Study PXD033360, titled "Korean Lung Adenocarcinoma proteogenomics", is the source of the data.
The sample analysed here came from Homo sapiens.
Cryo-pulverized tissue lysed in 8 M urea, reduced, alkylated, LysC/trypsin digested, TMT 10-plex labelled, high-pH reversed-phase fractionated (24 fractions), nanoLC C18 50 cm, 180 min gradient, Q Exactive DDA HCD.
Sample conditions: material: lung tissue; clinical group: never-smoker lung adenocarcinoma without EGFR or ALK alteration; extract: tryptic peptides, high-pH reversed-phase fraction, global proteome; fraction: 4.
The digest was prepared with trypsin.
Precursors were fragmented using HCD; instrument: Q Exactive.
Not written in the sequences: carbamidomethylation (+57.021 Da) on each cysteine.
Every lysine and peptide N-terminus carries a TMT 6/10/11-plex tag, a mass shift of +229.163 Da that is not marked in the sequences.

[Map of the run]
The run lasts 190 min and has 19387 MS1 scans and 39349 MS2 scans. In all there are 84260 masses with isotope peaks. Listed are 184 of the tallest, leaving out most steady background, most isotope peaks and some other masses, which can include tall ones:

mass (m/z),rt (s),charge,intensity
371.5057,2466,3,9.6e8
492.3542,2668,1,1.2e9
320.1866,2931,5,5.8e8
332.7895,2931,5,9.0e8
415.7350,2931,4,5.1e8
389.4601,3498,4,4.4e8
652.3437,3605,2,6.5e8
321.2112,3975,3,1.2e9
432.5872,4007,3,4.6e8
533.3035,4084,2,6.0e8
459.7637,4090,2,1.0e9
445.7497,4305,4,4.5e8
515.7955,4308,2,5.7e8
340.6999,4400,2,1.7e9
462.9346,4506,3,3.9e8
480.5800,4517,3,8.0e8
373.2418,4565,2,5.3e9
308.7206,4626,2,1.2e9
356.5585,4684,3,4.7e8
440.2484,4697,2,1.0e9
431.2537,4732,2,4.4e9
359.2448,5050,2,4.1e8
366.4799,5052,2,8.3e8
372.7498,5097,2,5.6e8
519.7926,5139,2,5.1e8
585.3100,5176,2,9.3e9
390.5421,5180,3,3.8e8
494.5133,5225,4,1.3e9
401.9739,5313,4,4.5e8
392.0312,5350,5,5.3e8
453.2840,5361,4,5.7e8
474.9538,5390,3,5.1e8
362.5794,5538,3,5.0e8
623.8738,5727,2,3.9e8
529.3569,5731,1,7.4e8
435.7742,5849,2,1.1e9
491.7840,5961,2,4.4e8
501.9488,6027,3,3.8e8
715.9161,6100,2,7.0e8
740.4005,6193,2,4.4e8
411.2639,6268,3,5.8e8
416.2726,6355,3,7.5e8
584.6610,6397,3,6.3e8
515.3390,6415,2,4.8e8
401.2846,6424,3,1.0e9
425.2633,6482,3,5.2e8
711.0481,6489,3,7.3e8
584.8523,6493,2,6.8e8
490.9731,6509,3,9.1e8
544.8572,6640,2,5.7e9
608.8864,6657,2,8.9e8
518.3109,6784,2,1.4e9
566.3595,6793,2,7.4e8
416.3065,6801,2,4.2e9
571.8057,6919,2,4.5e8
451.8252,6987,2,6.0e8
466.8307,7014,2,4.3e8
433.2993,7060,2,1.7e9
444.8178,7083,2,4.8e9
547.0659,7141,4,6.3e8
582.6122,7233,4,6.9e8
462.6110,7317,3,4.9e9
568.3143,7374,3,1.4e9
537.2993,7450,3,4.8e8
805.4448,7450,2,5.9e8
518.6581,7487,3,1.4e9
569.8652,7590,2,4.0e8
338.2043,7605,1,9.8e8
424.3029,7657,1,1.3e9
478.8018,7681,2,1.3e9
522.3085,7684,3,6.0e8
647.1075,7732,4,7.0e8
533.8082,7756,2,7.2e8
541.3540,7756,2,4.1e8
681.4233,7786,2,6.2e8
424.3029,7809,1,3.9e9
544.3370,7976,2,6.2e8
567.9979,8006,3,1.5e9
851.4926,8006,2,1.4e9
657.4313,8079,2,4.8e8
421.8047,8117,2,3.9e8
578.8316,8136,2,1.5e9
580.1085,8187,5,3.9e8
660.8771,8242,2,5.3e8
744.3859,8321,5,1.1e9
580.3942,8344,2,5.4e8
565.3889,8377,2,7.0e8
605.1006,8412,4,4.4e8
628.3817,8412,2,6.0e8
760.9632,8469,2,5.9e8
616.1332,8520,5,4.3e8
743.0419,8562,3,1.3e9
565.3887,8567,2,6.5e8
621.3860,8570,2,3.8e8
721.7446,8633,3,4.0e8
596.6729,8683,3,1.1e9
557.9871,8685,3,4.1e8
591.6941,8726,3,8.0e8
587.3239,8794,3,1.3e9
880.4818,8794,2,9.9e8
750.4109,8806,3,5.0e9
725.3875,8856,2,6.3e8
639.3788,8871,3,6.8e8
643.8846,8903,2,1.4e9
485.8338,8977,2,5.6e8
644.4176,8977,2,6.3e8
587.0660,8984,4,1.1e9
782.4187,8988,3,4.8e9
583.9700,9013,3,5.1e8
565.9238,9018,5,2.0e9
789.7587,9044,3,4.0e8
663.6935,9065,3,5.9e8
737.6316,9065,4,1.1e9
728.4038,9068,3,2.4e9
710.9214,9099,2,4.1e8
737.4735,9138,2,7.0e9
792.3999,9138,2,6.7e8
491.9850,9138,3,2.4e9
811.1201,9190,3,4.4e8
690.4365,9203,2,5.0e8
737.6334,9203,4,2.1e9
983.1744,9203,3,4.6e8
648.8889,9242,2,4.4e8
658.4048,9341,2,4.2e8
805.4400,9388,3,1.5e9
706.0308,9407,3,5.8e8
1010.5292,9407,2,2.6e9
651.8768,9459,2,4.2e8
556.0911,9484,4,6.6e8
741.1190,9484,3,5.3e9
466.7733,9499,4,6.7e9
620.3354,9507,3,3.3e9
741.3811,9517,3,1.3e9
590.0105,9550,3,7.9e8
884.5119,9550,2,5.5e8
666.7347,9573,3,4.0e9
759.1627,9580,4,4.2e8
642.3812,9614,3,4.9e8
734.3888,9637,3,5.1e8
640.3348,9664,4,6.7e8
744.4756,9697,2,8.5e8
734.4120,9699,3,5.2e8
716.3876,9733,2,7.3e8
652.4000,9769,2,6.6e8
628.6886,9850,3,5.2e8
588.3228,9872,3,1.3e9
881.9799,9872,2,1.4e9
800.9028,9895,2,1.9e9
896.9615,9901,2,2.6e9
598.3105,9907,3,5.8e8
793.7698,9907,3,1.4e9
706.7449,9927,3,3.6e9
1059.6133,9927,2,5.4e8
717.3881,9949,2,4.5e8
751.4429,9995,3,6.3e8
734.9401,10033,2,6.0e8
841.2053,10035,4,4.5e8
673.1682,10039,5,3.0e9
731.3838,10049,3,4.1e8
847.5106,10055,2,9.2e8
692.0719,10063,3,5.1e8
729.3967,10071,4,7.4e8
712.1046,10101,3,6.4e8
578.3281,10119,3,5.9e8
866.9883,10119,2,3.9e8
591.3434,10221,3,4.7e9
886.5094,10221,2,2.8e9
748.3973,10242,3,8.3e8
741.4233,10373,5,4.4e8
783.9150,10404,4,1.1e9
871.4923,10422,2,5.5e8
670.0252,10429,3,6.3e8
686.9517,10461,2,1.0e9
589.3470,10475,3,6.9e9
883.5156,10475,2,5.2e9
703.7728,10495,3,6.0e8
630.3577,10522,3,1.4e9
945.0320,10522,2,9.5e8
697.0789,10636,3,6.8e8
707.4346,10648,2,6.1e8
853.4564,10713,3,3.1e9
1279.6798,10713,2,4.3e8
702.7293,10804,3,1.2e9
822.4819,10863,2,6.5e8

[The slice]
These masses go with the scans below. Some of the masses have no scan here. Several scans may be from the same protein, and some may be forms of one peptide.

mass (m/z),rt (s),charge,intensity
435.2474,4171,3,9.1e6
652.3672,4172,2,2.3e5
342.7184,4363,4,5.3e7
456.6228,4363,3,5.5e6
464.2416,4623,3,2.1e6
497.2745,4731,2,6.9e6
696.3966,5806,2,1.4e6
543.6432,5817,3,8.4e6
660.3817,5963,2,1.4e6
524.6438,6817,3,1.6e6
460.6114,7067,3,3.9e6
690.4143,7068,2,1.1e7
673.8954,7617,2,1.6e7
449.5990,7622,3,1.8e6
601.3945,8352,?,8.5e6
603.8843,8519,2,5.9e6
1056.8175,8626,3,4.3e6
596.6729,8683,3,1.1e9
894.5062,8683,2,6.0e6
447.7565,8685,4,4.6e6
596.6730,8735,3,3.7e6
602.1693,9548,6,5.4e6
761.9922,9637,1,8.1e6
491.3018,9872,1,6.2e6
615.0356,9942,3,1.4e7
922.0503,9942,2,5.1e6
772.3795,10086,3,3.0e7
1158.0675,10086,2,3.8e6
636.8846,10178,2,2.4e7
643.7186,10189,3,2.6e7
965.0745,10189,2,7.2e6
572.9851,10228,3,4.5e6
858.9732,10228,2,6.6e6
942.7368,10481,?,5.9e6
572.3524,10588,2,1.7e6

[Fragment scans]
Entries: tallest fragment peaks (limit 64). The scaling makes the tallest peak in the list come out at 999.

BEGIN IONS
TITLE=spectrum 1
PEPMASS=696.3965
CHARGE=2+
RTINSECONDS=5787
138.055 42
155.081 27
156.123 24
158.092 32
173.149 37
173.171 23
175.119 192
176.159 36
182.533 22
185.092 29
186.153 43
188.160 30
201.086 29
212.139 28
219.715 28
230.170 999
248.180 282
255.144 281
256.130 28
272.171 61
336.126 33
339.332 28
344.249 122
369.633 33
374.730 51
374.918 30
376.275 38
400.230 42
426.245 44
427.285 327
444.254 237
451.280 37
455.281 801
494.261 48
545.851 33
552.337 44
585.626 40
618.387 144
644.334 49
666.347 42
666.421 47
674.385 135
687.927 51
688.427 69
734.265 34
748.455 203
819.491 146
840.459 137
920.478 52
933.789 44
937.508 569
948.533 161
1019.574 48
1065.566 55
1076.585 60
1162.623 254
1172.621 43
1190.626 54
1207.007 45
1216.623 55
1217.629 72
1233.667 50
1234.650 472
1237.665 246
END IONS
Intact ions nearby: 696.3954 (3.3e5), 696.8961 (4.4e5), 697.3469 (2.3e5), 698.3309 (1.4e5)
Candidate: PQPPVAEATPR (very strong, 99%)
Protein: Septin-9 (SEPTIN9, Q9UHD8)
Marked peaks: y1 +R (175.119); y2 +P (272.171); y4 +AT (444.254); y6 +AE (644.334); y8 +PV (840.459); y9 +P (937.508); y10 +Q (1065.566); b2 +PQ (455.281); b3 +P (552.337); b5 +PV (748.455); b6 +A (819.491); b7 +E (948.533); b8 +A (1019.574); y1-NH3 (158.092); y2-NH3 (255.144); y4-H2O (426.245); y9-NH3 (920.478); a2 (427.285); internal-AE (201.086); internal-PPVAE (494.261); tag ion (230.170)

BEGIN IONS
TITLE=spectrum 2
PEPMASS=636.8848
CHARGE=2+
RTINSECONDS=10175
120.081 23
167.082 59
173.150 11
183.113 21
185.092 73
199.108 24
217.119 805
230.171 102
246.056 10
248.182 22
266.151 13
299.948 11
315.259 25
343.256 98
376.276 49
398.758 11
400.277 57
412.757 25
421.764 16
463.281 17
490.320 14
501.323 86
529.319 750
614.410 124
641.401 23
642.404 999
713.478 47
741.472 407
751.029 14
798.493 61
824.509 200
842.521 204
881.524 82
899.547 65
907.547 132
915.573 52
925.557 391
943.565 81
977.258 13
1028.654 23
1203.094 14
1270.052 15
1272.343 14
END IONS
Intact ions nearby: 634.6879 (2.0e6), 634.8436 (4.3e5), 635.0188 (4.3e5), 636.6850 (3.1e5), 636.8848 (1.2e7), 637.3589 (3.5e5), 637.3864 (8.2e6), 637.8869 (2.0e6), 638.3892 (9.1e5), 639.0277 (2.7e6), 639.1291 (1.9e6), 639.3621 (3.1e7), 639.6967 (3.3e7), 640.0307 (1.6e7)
Candidate: LGEIVTTIPT (very strong, 99%)
Protein: ADP-ribosylation factor 1 (ARF1, P84077) (or a close relative)
Marked peaks: y2 +PT (217.119); b1 +L (343.256); b2 +G (400.277); b3 +E (529.319); b4 +I (642.404); b5 +V (741.472); b6 +T (842.521); b7 +T (943.565); y2-H2O (199.108); b6-H2O (824.509); b7-H2O (925.557); a1 (315.259); a3 (501.323); a4 (614.410); a5 (713.478); a7 (915.573); tag ion (230.171)

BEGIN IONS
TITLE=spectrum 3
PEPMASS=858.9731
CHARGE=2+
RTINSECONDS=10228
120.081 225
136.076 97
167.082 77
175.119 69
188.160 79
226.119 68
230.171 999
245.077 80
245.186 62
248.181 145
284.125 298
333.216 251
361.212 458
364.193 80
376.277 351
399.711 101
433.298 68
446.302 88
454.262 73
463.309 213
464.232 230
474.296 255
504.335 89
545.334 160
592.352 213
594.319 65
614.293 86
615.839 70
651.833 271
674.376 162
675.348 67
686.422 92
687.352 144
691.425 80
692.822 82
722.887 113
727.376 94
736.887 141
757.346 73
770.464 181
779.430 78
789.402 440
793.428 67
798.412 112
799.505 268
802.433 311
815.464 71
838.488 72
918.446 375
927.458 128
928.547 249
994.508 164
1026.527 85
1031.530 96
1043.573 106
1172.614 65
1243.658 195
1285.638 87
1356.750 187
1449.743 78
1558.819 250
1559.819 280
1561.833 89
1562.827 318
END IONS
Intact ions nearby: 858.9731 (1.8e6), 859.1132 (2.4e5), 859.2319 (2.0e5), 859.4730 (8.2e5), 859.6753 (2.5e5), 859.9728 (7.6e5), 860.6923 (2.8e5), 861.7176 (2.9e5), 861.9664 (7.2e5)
Candidate: MLAEDELRDAVLL (very strong, 99%)
Protein: ADP-ribosylation factor 1 (ARF1, P84077) (or a close relative)
Marked peaks: y2 +LL (245.186); y6 (686.422); y7 +L (799.505); y8 +E (928.547); y9 +D (1043.573); y10 +E (1172.614); y11 +A (1243.658); y12 +L (1356.750); b1 +M (361.212); b2 +L (474.296); b3 +A (545.334); b4 +E (674.376); b5 +D (789.402); b6 +E (918.446); b7 +L (1031.530); b8(2+) +R (594.319); b9(2+) +D (651.833); b10(2+) +A (687.352); b11(2+) +V (736.887); b12(2+) +L (793.428); b9-NH3 (1285.638); a1 (333.216); a2 (446.302); internal-ED (245.077); tag ion (230.171)

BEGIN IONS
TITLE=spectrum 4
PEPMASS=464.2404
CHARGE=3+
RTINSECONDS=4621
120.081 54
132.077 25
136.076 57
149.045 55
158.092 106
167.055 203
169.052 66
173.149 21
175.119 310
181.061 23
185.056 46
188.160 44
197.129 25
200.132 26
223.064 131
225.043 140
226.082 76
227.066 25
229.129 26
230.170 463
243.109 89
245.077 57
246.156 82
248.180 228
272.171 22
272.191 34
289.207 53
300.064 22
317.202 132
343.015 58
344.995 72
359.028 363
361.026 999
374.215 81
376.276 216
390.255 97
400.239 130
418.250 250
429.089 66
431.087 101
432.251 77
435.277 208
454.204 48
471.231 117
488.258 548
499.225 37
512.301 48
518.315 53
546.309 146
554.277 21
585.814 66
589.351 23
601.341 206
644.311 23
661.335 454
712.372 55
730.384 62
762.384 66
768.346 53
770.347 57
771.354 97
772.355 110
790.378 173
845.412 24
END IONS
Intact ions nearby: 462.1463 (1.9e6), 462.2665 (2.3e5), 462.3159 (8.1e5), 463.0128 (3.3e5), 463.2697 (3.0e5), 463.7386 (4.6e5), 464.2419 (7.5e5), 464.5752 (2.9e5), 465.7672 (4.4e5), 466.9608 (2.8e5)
Candidate: STQDEINQAR (very strong, 99%)
Protein: Epidermal growth factor receptor substrate 15-like 1 (EPS15L1, Q9UBC2)
Marked peaks: y1 +R (175.119); y2 +A (246.156); y3 +Q (374.215); y4 +N (488.258); y5 +I (601.341); y6 +E (730.384); y7 +D (845.412); b1 +S (317.202); b2 +T (418.250); b3 +Q (546.309); b4 +D (661.335); b5 +E (790.378); y1-NH3 (158.092); y2-NH3 (229.129); y4-NH3 (471.231); y6-H2O (712.372); b2-H2O (400.239); b4-NH3 (644.311); a1 (289.207); a2 (390.255); a3 (518.315); a5 (762.384); internal-DE-H2O (227.066); internal-NQ (243.109); internal-DE (245.077); tag ion (230.170)

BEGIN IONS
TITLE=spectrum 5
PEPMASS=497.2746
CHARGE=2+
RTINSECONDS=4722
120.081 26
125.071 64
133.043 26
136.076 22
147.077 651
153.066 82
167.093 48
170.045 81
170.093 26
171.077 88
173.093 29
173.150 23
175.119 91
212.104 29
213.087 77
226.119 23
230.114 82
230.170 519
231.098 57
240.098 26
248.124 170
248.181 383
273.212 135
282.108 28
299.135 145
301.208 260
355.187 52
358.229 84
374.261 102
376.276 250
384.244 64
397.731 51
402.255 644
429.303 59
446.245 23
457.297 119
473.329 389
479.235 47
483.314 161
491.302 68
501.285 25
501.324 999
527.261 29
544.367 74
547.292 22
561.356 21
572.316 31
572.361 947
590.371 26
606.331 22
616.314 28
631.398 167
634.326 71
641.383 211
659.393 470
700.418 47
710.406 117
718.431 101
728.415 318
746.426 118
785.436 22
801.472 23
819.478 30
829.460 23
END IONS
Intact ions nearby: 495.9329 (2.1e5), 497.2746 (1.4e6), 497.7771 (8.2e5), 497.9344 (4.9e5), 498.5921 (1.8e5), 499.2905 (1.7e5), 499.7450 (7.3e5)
Candidate: ATVASSTQ (very strong, 99%)
Protein: Septin-9 (SEPTIN9, Q9UHD8)
Marked peaks: y1 +Q (147.077); y2 +T (248.124); b1 +A (301.208); b2 +T (402.255); b3 +V (501.324); b4 +A (572.361); b5 +S (659.393); b6 +S (746.426); y2-H2O (230.114); y2-NH3 (231.098); b2-H2O (384.244); b3-H2O (483.314); b5-H2O (641.383); b6-H2O (728.415); b7-H2O (829.460); a1 (273.212); a2 (374.261); a3 (473.329); a4 (544.367); a5 (631.398); a6 (718.431); tag ion (230.170)

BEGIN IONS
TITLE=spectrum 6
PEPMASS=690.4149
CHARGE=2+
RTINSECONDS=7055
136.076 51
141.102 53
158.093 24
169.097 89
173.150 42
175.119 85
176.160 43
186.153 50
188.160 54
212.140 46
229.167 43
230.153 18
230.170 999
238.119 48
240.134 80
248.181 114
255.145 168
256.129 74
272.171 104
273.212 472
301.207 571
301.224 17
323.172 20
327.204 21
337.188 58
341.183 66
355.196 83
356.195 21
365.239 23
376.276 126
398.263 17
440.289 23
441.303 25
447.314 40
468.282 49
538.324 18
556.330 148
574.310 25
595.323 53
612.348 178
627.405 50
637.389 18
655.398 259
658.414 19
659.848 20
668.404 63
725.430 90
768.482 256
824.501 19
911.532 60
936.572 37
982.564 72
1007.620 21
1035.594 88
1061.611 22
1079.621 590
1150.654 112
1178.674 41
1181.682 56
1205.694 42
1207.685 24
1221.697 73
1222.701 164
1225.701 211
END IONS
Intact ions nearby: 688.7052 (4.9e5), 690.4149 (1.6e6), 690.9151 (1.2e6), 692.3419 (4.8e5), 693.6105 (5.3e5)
Candidate: APASVLPAATPR (very strong, 99%)
Protein: cAMP-dependent protein kinase type II-alpha regulatory subunit (PRKAR2A, P13861)
Marked peaks: y1 +R (175.119); y2 +P (272.171); y6 (612.348); y7 +L (725.430); y8 +V (824.501); y9 +S (911.532); y10 +A (982.564); y11 +P (1079.621); b1 +A (301.207); b2 +P (398.263); b4 +AS (556.330); b5 +V (655.398); b6 +L (768.482); b8 +PA (936.572); y1-NH3 (158.093); y2-NH3 (255.145); y3-NH3 (356.195); y6-NH3 (595.323); y11-H2O (1061.611); b4-H2O (538.324); b5-H2O (637.389); a1 (273.212); a3 (441.303); a5 (627.405); internal-PA-CO (141.102); internal-PA (169.097); internal-PAS-H2O (238.119); internal-PAA (240.134); internal-PAS (256.129); internal-PAAT (341.183); internal-PASV (355.196); internal-PASVL (468.282); tag ion (230.170)

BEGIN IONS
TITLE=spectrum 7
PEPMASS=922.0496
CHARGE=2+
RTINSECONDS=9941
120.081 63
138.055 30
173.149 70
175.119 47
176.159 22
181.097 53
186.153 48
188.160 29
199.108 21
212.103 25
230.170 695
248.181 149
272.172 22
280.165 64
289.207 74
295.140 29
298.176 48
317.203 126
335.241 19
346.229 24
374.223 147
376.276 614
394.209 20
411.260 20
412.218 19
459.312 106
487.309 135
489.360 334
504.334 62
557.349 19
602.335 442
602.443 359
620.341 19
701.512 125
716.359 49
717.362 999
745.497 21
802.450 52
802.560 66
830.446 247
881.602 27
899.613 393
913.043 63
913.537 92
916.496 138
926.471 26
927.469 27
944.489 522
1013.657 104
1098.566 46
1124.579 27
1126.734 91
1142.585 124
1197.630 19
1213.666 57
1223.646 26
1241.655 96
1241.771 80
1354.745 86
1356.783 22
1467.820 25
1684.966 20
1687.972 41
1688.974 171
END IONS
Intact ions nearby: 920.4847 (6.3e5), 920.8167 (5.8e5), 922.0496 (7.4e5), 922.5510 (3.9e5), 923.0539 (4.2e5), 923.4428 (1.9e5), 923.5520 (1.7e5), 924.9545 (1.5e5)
Candidate: SGLDDINPTVLLK (very strong, 99%)
Protein: Prostaglandin G/H synthase 2 (PTGS2, P35354)
Marked peaks: y1 +K (376.276); y2 +L (489.360); y3 +L (602.443); y4 +V (701.512); y5 +T (802.560); y6 +P (899.613); y7 +N (1013.657); y8 +I (1126.734); y9 +D (1241.771); y10 +D (1356.783); b1 +S (317.203); b2 +G (374.223); b3 +L (487.309); b4 +D (602.335); b5 +D (717.362); b6 +I (830.446); b7 +N (944.489); b9 +PT (1142.585); b10 +V (1241.655); b11 +L (1354.745); b12 +L (1467.820); y6-H2O (881.602); b7-H2O (926.471); b7-NH3 (927.469); b9-H2O (1124.579); b10-H2O (1223.646); a1 (289.207); a2 (346.229); a3 (459.312); a6 (802.450); a7 (916.496); a10 (1213.666); prec-H2O(2+) (913.043); prec-NH3(2+) (913.537); internal-PT-H2O (181.097); internal-PT (199.108); internal-NP (212.103); internal-PTV-H2O (280.165); internal-PTV (298.176); internal-PTVL (411.260); internal-NPTV (412.218); tag ion (230.170)

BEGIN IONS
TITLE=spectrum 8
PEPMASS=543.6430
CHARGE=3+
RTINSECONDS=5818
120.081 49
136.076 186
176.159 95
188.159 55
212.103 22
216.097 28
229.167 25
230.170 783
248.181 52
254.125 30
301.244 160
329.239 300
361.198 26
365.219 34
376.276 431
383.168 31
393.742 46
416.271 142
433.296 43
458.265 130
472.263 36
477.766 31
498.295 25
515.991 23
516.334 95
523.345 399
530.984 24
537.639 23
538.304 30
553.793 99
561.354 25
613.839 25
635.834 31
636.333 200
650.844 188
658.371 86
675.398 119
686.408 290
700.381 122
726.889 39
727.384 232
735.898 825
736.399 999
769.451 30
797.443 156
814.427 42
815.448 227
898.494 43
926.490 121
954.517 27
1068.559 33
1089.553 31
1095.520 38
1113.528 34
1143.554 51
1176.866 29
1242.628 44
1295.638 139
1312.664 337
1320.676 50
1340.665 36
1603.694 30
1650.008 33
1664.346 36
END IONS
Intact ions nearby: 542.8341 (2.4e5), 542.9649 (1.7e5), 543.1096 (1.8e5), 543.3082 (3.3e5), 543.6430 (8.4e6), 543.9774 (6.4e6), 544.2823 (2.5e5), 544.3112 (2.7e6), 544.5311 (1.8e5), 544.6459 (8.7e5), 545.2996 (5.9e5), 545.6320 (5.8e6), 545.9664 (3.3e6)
Candidate: VSQNREYFK (very strong, 99%)
Protein: Neutrophil gelatinase-associated lipocalin (LCN2, P80188)
Marked peaks: y1 +K (376.276); y2 +F (523.345); y3 +Y (686.408); y4 +E (815.448); y8(2+) (650.844); b1 +V (329.239); b2 +S (416.271); b4 +QN (658.371); b6(2+) +RE (472.263); b7(2+) +Y (553.793); y5-NH3 (954.517); y5-NH3(2+) (477.766); y6-NH3 (1068.559); b5-NH3 (797.443); b6-NH3 (926.490); b7-NH3 (1089.553); a1 (301.244); a3 (516.334); prec-H2O(3+) (537.639); imm(F) (120.081); imm(Y) (136.076); tag ion (230.170)

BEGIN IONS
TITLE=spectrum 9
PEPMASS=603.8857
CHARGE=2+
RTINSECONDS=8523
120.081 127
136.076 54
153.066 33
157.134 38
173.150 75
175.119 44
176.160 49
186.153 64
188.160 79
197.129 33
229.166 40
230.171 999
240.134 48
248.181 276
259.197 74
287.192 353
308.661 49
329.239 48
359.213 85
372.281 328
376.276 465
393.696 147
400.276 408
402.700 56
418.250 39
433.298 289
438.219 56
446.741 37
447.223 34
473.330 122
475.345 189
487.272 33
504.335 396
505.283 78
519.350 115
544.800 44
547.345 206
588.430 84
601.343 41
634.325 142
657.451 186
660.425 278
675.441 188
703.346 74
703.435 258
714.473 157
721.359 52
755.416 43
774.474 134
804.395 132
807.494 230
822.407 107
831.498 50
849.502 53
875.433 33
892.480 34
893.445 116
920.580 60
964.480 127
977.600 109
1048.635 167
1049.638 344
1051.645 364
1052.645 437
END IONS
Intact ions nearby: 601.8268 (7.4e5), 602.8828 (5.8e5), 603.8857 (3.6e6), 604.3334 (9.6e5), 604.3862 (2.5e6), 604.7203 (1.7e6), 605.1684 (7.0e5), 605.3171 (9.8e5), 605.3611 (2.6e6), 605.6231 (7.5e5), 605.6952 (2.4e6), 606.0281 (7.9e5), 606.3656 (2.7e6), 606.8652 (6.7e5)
Candidate: GLFGVAGK (very strong, 99%)
Protein: Peroxidasin homolog (PXDN, Q92626)
Marked peaks: y1 +K (376.276); y2 +G (433.298); y3 +A (504.335); y5 +GV (660.425); y6 +F (807.494); y7 +L (920.580); b1 +G (287.192); b2 +L (400.276); b3 +F (547.345); b5 +GV (703.435); b6 +A (774.474); b7 +G (831.498); a1 (259.197); a2 (372.281); a3 (519.350); a5 (675.441); imm(F) (120.081); tag ion (230.171)

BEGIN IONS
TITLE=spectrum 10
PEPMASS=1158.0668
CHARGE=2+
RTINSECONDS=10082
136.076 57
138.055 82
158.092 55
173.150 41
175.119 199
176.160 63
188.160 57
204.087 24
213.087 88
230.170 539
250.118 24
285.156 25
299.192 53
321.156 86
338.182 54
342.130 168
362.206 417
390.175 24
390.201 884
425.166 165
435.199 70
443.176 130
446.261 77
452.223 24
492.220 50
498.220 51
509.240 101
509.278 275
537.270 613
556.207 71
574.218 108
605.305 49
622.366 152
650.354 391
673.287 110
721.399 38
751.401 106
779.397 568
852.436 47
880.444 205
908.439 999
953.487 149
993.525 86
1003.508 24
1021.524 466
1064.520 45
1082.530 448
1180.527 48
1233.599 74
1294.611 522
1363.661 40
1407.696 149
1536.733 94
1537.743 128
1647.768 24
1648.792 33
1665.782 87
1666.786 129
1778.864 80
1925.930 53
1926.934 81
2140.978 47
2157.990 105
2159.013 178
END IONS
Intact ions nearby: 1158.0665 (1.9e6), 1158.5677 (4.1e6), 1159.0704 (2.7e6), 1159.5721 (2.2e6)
Candidate: CFIEEIPDETMVIGNYR (very strong, 99%)
Protein: Transmembrane emp24 domain-containing protein 9 (TMED9, Q9BVK6) (or a close relative)
Marked peaks: y1 +R (175.119); y2 +Y (338.182); y3 +N (452.223); y6 +VIG (721.399); y7 +M (852.436); y8 +T (953.487); y9 +E (1082.530); y11 +PD (1294.611); y12 +I (1407.696); y13 +E (1536.733); y14 +E (1665.782); y15 +I (1778.864); y16 +F (1925.930); b1 +C (390.201); b2 +F (537.270); b3 +I (650.354); b4 +E (779.397); b5 +E (908.439); b6 +I (1021.524); b8 +PD (1233.599); y1-NH3 (158.092); y2-NH3 (321.156); y3-NH3 (435.199); y4-NH3 (492.220); y5-NH3 (605.305); y9-H2O (1064.520); y10-NH3 (1180.527); y14-H2O (1647.768); b6-H2O (1003.508); a1 (362.206); a2 (509.278); a4 (751.401); a5 (880.444); a6 (993.525); internal-PD (213.087); internal-IGN (285.156); internal-PDE (342.130); internal-PDET (443.176); internal-PDETM (574.218); internal-PDETMV (673.287); imm(Y) (136.076); tag ion (230.170); y13+i (1537.743); y14+i (1666.786); y16+i (1926.934)

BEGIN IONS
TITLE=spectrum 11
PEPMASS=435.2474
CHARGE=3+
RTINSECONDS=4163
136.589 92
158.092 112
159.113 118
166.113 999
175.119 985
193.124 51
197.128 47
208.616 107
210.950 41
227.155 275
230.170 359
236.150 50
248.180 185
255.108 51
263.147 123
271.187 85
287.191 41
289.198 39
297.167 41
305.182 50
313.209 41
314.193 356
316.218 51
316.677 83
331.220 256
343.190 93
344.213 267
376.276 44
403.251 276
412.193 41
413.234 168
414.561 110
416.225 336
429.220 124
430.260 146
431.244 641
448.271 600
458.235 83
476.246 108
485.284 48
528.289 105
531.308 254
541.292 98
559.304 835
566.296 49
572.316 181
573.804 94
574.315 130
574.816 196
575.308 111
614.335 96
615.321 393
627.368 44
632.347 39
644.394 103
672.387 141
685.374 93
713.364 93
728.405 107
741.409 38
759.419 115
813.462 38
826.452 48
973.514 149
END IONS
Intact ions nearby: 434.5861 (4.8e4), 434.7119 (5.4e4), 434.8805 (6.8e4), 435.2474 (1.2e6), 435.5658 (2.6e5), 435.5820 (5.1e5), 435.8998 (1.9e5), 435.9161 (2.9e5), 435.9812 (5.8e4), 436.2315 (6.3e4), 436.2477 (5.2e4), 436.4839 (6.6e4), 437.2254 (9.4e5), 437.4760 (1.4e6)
Candidate: GGSQLSVDRR (very strong, 99%)
Protein: Peroxidasin homolog (PXDN, Q92626)
Marked peaks: y1 +R (175.119); y2 +R (331.220); y2(2+) (166.113); y5 +SVD (632.347); y5(2+) (316.677); b1 +G (287.191); b2 +G (344.213); b3 +S (431.244); b4 +Q (559.304); b5 +L (672.387); b6 +S (759.419); b8 +VD (973.514); y1-NH3 (158.092); y2-H2O (313.209); y2-NH3 (314.193); y3-NH3 (429.220); y4-NH3 (528.289); y5-H2O (614.335); y5-NH3 (615.321); y6-NH3 (728.405); b3-H2O (413.234); b4-H2O (541.292); b6-H2O (741.409); a2 (316.218); a3 (403.251); a4 (531.308); a5 (644.394); internal-SVDR (458.235); tag ion (230.170)

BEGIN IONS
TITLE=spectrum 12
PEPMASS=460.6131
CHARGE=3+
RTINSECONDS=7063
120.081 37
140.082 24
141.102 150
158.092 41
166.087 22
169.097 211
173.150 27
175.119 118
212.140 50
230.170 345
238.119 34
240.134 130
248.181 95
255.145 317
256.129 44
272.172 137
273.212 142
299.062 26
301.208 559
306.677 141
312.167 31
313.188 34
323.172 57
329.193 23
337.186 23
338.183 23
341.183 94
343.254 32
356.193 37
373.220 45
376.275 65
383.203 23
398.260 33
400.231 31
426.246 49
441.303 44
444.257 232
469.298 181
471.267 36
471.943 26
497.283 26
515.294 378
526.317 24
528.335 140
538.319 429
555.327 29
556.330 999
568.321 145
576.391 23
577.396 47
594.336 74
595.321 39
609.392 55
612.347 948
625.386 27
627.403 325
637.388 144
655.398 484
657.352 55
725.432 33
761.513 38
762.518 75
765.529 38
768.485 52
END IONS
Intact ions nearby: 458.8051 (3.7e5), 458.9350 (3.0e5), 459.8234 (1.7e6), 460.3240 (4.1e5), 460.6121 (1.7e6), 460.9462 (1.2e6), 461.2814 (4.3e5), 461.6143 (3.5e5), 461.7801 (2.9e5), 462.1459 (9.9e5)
The same neutral mass as scan 6, in a different charge state and at about the same time. Recurring here: scan 6's b2, b4, b5, b6, y1, y2, y6 and y7.
Candidate: APASVLPAATPR (very strong, 99%)
Protein: cAMP-dependent protein kinase type II-alpha regulatory subunit (PRKAR2A, P13861)
Marked peaks: y1 +R (175.119); y2 +P (272.172); y3 +T (373.220); y4 +A (444.257); y5 +A (515.294); y6 +P (612.347); y6(2+) (306.677); y7 +L (725.432); b1 +A (301.208); b2 +P (398.260); b3 +A (469.298); b4 +S (556.330); b5 +V (655.398); b6 +L (768.485); y1-NH3 (158.092); y2-NH3 (255.145); y3-NH3 (356.193); y4-H2O (426.246); y5-H2O (497.283); y6-H2O (594.336); y6-NH3 (595.321); b4-H2O (538.319); b5-H2O (637.388); a1 (273.212); a3 (441.303); a4 (528.335); a5 (627.403); internal-PA-CO (141.102); internal-PA (169.097); internal-PAS-H2O (238.119); internal-PAA (240.134); internal-PAS (256.129); internal-PAAT (341.183); tag ion (230.170)

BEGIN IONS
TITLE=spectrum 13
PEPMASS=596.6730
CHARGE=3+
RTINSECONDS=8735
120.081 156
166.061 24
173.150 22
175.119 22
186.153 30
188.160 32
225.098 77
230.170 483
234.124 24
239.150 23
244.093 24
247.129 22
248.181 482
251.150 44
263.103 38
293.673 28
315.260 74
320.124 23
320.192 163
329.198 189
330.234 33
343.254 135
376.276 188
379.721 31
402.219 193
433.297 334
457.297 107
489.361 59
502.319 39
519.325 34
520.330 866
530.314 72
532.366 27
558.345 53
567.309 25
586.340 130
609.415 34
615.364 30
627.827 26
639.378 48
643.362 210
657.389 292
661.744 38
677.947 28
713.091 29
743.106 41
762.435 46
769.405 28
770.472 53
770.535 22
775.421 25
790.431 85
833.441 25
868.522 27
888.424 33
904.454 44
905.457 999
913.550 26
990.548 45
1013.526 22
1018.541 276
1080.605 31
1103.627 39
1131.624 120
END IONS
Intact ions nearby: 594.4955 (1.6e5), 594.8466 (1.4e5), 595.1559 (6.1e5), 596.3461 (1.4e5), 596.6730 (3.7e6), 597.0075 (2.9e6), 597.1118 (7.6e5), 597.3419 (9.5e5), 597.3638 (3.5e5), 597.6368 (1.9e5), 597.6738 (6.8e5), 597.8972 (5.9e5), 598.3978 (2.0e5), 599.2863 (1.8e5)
Candidate: INEGFDLLHSGK (very strong, 99%)
Protein: All-trans-retinol dehydrogenase [NAD(+)] ADH1B (ADH1B, P00325) (or a close relative)
Marked peaks: y1 +K (376.276); y2 +G (433.297); y3 +S (520.330); y4 +H (657.389); y4(2+) (329.198); y5 +L (770.472); b1 +I (343.254); b2 +N (457.297); b3 +E (586.340); b4 +G (643.362); b5 +F (790.431); b6 +D (905.457); b7 +L (1018.541); b8 +L (1131.624); y3-H2O (502.319); y4-H2O (639.378); y4-H2O(2+) (320.192); b6-NH3 (888.424); a1 (315.260); a3 (558.345); a4 (615.364); a5 (762.435); a7 (990.548); a8 (1103.627); internal-HS (225.098); internal-NE (244.093); internal-LH (251.150); internal-FD (263.103); internal-GFD (320.124); imm(F) (120.081); tag ion (230.170)

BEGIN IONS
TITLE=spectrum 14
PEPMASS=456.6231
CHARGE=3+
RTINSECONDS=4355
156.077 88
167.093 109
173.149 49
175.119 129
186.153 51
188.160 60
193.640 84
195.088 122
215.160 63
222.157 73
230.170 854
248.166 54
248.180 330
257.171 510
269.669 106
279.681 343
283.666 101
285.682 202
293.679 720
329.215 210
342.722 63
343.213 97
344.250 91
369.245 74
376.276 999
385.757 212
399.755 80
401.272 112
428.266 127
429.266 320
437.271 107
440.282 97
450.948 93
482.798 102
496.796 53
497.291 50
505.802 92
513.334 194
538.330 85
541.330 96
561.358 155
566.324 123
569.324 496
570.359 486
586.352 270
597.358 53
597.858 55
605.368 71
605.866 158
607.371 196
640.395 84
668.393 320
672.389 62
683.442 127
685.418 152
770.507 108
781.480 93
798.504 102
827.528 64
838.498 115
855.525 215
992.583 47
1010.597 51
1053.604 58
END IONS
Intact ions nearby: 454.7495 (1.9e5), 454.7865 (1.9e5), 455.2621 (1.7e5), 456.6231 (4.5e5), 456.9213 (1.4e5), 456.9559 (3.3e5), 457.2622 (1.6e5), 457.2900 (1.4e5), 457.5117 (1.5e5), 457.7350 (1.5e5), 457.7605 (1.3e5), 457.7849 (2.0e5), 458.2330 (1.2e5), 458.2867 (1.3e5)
Candidate: RAEVLGHK (very strong, 99%)
Protein: Septin-9 (SEPTIN9, Q9UHD8)
Marked peaks: y1 +K (376.276); y2 +H (513.334); y2(2+) (257.171); y3 +G (570.359); y3(2+) (285.682); y4 +L (683.442); b1(2+) +R (193.640); b3 +AE (586.352); b3(2+) (293.679); b4 +V (685.418); b4(2+) (343.213); b5 +L (798.504); b5(2+) (399.755); b6 +G (855.525); b6(2+) (428.266); b7 +H (992.583); b7(2+) (496.796); b2-NH3 (440.282); b3-NH3 (569.324); b4-NH3 (668.393); b5-NH3 (781.480); b6-NH3 (838.498); a5 (770.507); a6 (827.528); prec-NH3(3+) (450.948); internal-GH-CO (167.093); internal-GH (195.088); tag ion (230.170)
Likely interfering peptide: AGAHLQGGAK [z=3] - b3 (429.266); y4 (561.358); b4 (566.324); y8 (1010.597)

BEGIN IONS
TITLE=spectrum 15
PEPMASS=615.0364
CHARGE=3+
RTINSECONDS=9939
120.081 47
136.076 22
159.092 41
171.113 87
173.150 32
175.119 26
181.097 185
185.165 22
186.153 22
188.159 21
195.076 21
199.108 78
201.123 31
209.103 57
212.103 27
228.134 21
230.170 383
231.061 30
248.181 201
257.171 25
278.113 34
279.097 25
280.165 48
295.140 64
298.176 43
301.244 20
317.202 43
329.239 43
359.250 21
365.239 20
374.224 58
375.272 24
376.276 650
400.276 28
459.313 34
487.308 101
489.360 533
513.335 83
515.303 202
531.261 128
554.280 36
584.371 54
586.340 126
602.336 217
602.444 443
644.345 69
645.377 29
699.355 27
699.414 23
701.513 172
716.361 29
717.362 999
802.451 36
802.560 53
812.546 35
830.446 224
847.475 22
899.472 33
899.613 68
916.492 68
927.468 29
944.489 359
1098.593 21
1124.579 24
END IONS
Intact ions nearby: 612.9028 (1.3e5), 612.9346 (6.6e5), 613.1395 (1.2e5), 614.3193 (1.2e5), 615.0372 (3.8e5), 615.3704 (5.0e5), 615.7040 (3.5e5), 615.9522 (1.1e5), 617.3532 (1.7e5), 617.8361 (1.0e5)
The same neutral mass as scan 7, at another charge and at about the same time. Recurring here: that scan's b6, b7, y1, y2, y3, y4, y5 and y6.
Candidate: SGLDDINPTVLLK (very strong, 99%)
Protein: Prostaglandin G/H synthase 2 (PTGS2, P35354)
Marked peaks: y1 +K (376.276); y2 +L (489.360); y3 +L (602.444); y4 +V (701.513); y5 +T (802.560); y6 +P (899.613); b1 +S (317.202); b2 +G (374.224); b3 +L (487.308); b4 +D (602.336); b5 +D (717.362); b6 +I (830.446); b7 +N (944.489); y1-NH3 (359.250); b5-H2O (699.355); b7-NH3 (927.468); b9-H2O (1124.579); a3 (459.313); a6 (802.451); a7 (916.492); internal-GL (171.113); internal-PT-H2O (181.097); internal-PT (199.108); internal-TV (201.123); internal-NP (212.103); internal-IN (228.134); internal-DD (231.061); internal-PTV-H2O (280.165); internal-PTV (298.176); tag ion (230.170)

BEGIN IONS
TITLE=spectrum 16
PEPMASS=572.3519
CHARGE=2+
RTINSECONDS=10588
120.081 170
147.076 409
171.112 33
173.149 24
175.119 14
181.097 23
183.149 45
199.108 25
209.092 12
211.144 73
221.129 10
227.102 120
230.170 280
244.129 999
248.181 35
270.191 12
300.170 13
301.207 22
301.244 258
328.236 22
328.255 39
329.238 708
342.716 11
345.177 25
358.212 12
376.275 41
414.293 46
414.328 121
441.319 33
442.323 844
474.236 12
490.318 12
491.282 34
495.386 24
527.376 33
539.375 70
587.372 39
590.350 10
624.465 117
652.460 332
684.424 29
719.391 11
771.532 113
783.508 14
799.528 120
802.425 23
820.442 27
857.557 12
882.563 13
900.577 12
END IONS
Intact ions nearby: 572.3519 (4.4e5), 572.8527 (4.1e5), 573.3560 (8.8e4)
Candidate: VIPLFTPQ (very strong, 99%)
Protein: All-trans-retinol dehydrogenase [NAD(+)] ADH1B (ADH1B, P00325) (or a close relative)
Marked peaks: y1 +Q (147.076); y2 +P (244.129); y3 +T (345.177); b1 +V (329.238); b2 +I (442.323); b3 +P (539.375); b4 +L (652.460); b5 +F (799.528); b6 +T (900.577); y2-NH3 (227.102); y4-H2O (474.236); b6-H2O (882.563); a1 (301.244); a2 (414.328); a4 (624.465); a5 (771.532); internal-TP-CO (171.112); internal-TP-H2O (181.097); internal-IP-CO (183.149); internal-TP (199.108); internal-IP (211.144); internal-PLF (358.212); imm(F) (120.081); tag ion (230.170)

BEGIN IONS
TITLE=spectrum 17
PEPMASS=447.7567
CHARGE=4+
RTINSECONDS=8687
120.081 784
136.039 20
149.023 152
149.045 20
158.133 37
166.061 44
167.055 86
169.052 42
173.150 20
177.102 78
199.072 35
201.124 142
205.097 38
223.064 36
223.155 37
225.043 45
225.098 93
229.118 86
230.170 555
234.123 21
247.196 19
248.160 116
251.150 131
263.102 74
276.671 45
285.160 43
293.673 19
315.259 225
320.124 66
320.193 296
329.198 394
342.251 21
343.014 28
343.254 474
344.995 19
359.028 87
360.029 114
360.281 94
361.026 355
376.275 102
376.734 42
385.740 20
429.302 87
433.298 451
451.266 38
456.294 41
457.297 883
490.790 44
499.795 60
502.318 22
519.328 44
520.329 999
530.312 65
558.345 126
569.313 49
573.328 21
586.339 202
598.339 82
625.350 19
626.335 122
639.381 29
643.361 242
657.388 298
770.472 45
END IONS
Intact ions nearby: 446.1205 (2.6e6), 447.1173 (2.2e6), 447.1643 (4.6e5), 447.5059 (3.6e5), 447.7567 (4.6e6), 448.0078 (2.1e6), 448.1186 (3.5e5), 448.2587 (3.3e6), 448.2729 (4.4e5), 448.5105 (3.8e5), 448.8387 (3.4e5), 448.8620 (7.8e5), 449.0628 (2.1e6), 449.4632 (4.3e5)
The same neutral mass as scan 13, at another charge. Shared peaks include scan 13's b3, b4, y1, y2, y3, y4, y4(2+) and y5.
Candidate: INEGFDLLHSGK (very strong, 99%)
Protein: All-trans-retinol dehydrogenase [NAD(+)] ADH1B (ADH1B, P00325) (or a close relative)
Marked peaks: y1 +K (376.275); y2 +G (433.298); y3 +S (520.329); y4 +H (657.388); y4(2+) (329.198); y5 +L (770.472); y5(2+) (385.740); y7(2+) +DL (499.795); y8(2+) +F (573.328); b1 +I (343.254); b2 +N (457.297); b3 +E (586.339); b4 +G (643.361); y3-H2O (502.318); y4-H2O (639.381); y4-H2O(2+) (320.193); y5-H2O(2+) (376.734); y7-H2O(2+) (490.790); b3-NH3 (569.313); b4-H2O (625.350); b4-NH3 (626.335); a1 (315.259); a2 (429.302); a3 (558.345); internal-GF-CO (177.102); internal-DL-CO (201.124); internal-GF (205.097); internal-LH-CO (223.155); internal-HS (225.098); internal-DL (229.118); internal-LH (251.150); internal-FD (263.102); internal-GFD (320.124); internal-LLHS (451.266); imm(F) (120.081); tag ion (230.170)

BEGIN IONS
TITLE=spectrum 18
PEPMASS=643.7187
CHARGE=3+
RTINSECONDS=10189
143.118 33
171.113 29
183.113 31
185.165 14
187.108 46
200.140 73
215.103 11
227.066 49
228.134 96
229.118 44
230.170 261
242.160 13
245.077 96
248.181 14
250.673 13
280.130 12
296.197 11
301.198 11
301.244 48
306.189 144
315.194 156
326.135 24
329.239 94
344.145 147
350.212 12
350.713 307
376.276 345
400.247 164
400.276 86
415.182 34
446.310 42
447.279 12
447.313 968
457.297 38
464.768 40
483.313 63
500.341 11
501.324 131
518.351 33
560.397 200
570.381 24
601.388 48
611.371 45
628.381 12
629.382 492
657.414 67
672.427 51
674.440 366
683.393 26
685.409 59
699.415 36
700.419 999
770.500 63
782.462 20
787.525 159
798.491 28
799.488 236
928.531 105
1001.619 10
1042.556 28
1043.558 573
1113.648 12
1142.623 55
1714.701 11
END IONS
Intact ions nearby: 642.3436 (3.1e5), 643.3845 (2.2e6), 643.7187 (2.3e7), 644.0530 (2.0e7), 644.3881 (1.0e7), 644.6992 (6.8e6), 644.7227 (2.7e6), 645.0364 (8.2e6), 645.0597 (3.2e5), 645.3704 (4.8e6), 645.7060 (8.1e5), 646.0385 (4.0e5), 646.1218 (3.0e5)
Candidate: VATQAVEDVLNIAK (very strong, 99%)
Protein: NAD kinase 2, mitochondrial (NADK2, Q4G0N4)
Marked peaks: y1 +K (376.276); y2 +A (447.313); y3 +I (560.397); y4 +N (674.440); y5 +L (787.525); y7 +DV (1001.619); b1 +V (329.239); b2 +A (400.276); b3 +T (501.324); b4 +Q (629.382); b5 +A (700.419); b6 +V (799.488); b7 +E (928.531); b8 +D (1043.558); b9 +V (1142.623); y4-NH3 (657.414); y5-NH3 (770.500); b3-H2O (483.313); b4-H2O (611.371); b5-NH3 (683.393); b6-NH3 (782.462); a1 (301.244); a4 (601.388); a5 (672.427); internal-AV-CO (143.118); internal-AV (171.113); internal-DV-CO (187.108); internal-LN-CO (200.140); internal-DV (215.103); internal-ED-H2O (227.066); internal-LN (228.134); internal-VE (229.118); internal-ED (245.077); internal-VED-H2O (326.135); internal-VED (344.145); internal-AVED (415.182); tag ion (230.170)

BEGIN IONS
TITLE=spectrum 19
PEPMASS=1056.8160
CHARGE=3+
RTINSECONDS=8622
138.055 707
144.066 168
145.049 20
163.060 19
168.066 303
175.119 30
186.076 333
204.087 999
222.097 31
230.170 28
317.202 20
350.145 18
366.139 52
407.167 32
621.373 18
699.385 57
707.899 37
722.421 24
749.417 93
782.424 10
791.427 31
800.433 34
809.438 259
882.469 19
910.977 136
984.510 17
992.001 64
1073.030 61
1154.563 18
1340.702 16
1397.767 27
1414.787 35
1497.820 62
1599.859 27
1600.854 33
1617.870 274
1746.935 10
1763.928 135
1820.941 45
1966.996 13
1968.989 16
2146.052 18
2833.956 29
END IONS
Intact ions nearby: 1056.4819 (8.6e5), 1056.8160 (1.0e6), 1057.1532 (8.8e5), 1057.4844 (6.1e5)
Candidate: SYNVTSVLFR, glycosylated (about 1753 Da of glycan, composition uncertain), taking the precursor as the M+1 isotope peak (strong, 90%)
Protein: Neutrophil gelatinase-associated lipocalin (LCN2, P80188)
Marked peaks: y1 +R (175.119); y5 (621.373); y6 +T (722.421); b1 +S (317.202); oxonium HexNAc fragment (138.055); oxonium HexNAc fragment (144.066); oxonium HexNAc-2H2O (168.066); oxonium HexNAc-H2O (186.076); oxonium HexNAc (204.087); oxonium HexHexNAc (366.139); Y0(2+) (707.899); Y1(2+) (809.438); Y1+Fuc(2+) (882.469); Y2(2+) (910.977); Y3(2+) (992.001); Y4(2+) (1073.030); Y0 (1414.787); Y1 (1617.870); Y1+Fuc (1763.928); Y2 (1820.941); Y2+Fuc (1966.996); tag ion (230.170)

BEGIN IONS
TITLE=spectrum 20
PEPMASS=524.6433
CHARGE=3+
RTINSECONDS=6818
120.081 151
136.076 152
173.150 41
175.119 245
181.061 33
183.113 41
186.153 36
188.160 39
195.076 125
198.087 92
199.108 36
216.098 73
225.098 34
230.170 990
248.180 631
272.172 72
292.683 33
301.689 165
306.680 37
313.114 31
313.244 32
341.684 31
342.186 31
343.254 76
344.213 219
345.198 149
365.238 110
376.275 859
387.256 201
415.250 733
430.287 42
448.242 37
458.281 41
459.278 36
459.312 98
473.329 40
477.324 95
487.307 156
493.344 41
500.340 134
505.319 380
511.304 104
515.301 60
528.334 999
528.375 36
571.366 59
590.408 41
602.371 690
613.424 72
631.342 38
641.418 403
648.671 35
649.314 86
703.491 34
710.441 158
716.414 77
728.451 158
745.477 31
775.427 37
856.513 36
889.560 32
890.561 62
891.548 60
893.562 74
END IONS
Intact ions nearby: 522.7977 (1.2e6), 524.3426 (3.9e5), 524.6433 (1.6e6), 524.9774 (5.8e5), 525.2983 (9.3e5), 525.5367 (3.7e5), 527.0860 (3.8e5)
Candidate: NALLSQNPEK (very strong, 99%)
Protein: 55 kDa erythrocyte membrane protein (MPP1, Q00013)
Marked peaks: y1 +K (376.275); y2 +E (505.319); y3 +P (602.371); y3(2+) (301.689); y4 +N (716.414); b1 +N (344.213); b2 +A (415.250); b3 +L (528.334); b4 +L (641.418); b5 +S (728.451); b6 +Q (856.513); y2-H2O (487.307); y3-H2O(2+) (292.683); b3-NH3 (511.304); b5-H2O (710.441); a2 (387.256); a3 (500.340); a4 (613.424); internal-SQ-H2O (198.087); internal-SQ (216.098); tag ion (230.170)

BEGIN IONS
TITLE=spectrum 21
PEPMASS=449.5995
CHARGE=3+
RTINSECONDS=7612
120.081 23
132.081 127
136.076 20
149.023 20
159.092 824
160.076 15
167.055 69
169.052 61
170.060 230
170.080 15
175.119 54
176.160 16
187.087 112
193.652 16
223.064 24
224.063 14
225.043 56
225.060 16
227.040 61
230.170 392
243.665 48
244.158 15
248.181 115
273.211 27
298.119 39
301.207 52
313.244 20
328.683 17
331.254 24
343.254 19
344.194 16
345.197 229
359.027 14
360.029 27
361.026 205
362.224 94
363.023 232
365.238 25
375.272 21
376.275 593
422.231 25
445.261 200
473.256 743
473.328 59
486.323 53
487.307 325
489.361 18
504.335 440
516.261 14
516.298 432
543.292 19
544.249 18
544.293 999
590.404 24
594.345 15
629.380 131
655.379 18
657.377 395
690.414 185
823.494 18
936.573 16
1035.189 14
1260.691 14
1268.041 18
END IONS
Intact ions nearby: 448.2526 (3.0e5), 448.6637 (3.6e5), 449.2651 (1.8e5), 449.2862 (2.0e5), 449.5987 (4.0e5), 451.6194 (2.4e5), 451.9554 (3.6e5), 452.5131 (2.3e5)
Candidate: DQALWQK (very strong, 99%)
Protein: Ectonucleoside triphosphate diphosphohydrolase 1 (ENTPD1, P49961)
Marked peaks: y1 +K (376.275); y2 +Q (504.335); y3 +W (690.414); b1 +D (345.197); b2 +Q (473.256); b3 +A (544.293); b4 +L (657.377); y2-H2O (486.323); y2-NH3 (487.307); y2-NH3(2+) (244.158); a2 (445.261); a3 (516.298); a4 (629.380); imm(W) (159.092); tag ion (230.170)

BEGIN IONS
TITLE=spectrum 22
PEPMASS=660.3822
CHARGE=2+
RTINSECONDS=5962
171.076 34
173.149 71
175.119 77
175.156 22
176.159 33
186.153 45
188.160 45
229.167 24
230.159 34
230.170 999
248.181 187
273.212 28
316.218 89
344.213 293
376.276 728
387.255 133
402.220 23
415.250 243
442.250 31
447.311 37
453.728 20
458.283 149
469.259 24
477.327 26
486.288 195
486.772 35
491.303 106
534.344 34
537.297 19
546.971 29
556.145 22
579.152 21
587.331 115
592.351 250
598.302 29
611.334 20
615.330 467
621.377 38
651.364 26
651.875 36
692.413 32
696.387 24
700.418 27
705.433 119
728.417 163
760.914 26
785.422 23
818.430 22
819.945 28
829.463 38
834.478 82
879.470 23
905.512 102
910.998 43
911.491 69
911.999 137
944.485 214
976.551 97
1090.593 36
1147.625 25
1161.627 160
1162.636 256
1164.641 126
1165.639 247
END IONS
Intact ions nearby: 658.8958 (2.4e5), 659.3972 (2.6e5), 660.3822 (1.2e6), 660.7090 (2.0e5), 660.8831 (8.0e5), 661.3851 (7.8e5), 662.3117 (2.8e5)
Candidate: NAAEITDK (very strong, 99%)
Protein: ADP-ribosylation factor 1 (ARF1, P84077) (or a close relative)
Marked peaks: y1 +K (376.276); y2 +D (491.303); y3 +T (592.351); y4 +I (705.433); y5 +E (834.478); y6 +A (905.512); y7 +A (976.551); b1 +N (344.213); b2 +A (415.250); b3 +A (486.288); b4 +E (615.330); b5 +I (728.417); b6 +T (829.463); b7 +D (944.485); b3-NH3 (469.259); b4-NH3 (598.302); a1 (316.218); a2 (387.255); a4 (587.331); a5 (700.418); prec-NH3(2+) (651.875); tag ion (230.170)

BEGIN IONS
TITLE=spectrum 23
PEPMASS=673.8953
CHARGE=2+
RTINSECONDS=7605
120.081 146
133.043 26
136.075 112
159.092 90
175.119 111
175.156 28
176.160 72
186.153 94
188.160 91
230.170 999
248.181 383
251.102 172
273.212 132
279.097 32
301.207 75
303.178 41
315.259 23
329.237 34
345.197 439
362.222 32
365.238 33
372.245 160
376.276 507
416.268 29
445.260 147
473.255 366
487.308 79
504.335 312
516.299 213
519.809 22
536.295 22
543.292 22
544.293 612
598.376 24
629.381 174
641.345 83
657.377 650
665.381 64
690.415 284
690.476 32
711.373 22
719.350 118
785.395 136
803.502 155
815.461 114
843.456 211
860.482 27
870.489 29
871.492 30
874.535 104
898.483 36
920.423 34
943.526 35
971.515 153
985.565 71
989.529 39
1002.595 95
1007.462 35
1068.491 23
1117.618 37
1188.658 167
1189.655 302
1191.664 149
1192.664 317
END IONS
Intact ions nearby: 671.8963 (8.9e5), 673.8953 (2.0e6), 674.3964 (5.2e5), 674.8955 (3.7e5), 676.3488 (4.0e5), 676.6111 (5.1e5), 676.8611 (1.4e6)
Same neutral mass as scan 21, at another charge and at about the same time. Recurring here: scan 21's b1, b2, b3, b4, y1, y2 and y3.
Candidate: DQALWQK (very strong, 99%)
Protein: Ectonucleoside triphosphate diphosphohydrolase 1 (ENTPD1, P49961)
Marked peaks: y1 +K (376.276); y2 +Q (504.335); y3 +W (690.415); y4 +L (803.502); y5 +A (874.535); y6 +Q (1002.595); b1 +D (345.197); b2 +Q (473.255); b3 +A (544.293); b4 +L (657.377); b5 +W (843.456); b6 +Q (971.515); y2-NH3 (487.308); y6-NH3 (985.565); a2 (445.260); a3 (516.299); a4 (629.381); a5 (815.461); a6 (943.526); prec-NH3(2+) (665.381); imm(W) (159.092); tag ion (230.170)

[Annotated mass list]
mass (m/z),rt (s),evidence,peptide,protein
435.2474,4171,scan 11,GGSQLSVDRR,PXDN
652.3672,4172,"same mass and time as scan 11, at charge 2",GGSQLSVDRR,PXDN
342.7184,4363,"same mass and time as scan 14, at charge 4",RAEVLGHK,SEPTIN9
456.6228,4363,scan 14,RAEVLGHK,SEPTIN9
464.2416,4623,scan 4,STQDEINQAR,EPS15L1
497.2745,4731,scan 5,ATVASSTQ,SEPTIN9
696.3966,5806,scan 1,PQPPVAEATPR,SEPTIN9
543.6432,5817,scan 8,VSQNREYFK,LCN2
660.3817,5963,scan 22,NAAEITDK,ARF1 (or a close relative)
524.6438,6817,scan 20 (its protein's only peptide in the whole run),NALLSQNPEK,MPP1 (rests on one peptide)
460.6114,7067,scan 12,APASVLPAATPR,PRKAR2A
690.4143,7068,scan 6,APASVLPAATPR,PRKAR2A
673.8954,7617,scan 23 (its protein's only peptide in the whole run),DQALWQK,ENTPD1 (rests on one peptide)
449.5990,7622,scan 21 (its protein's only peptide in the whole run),DQALWQK,ENTPD1 (rests on one peptide)
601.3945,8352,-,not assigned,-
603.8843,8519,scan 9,GLFGVAGK,PXDN
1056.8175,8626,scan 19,"SYNVTSVLFR, glycosylated (about 1753 Da of glycan, composition uncertain), taking the precursor as the M+1 isotope peak",LCN2
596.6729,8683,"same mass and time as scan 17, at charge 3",INEGFDLLHSGK,ADH1B (or a close relative)
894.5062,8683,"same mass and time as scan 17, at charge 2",INEGFDLLHSGK,ADH1B (or a close relative)
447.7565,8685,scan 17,INEGFDLLHSGK,ADH1B (or a close relative)
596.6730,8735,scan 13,INEGFDLLHSGK,ADH1B (or a close relative)
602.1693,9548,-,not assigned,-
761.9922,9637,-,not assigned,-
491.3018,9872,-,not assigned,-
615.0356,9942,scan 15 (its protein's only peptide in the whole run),SGLDDINPTVLLK,PTGS2 (rests on one peptide)
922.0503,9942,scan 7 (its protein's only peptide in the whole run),SGLDDINPTVLLK,PTGS2 (rests on one peptide)
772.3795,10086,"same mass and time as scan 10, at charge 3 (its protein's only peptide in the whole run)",CFIEEIPDETMVIGNYR,TMED9 (or a close relative) (rests on one peptide)
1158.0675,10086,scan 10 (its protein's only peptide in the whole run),CFIEEIPDETMVIGNYR,TMED9 (or a close relative) (rests on one peptide)
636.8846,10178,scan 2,LGEIVTTIPT,ARF1 (or a close relative)
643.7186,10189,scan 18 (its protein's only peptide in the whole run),VATQAVEDVLNIAK,NADK2 (rests on one peptide)
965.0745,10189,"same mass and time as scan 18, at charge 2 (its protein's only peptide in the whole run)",VATQAVEDVLNIAK,NADK2 (rests on one peptide)
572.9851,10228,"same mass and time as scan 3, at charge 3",MLAEDELRDAVLL,ARF1 (or a close relative)
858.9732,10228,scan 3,MLAEDELRDAVLL,ARF1 (or a close relative)
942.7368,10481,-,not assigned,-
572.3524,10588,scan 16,VIPLFTPQ,ADH1B (or a close relative)

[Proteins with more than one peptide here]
- Scans 1, 5 and 14: 3 peptides of Septin-9 (SEPTIN9, Q9UHD8). These scans cover residues 54-61, 134-141 and 227-237 of its 586 residues.
- Scans 2, 3 and 22: 3 peptides of ADP-ribosylation factor 1 (ARF1, P84077). These scans cover residues 39-48, 110-122 and 135-142 of its 181 residues. Each could also come from a close relative.
- Scans 8 and 19: 2 peptides of Neutrophil gelatinase-associated lipocalin (LCN2, P80188). These scans cover residues 83-92 and 146-154 of its 198 residues.
- Scans 9 and 11: 2 peptides of Peroxidasin homolog (PXDN, Q92626). These scans cover residues 469-478 and 1120-1127 of its 1479 residues.
- Scans 13, 16 and 17: 2 peptides of All-trans-retinol dehydrogenase [NAD(+)] ADH1B (ADH1B, P00325). These scans cover residues 90-97 and 356-367 of its 375 residues. Each could also come from a close relative.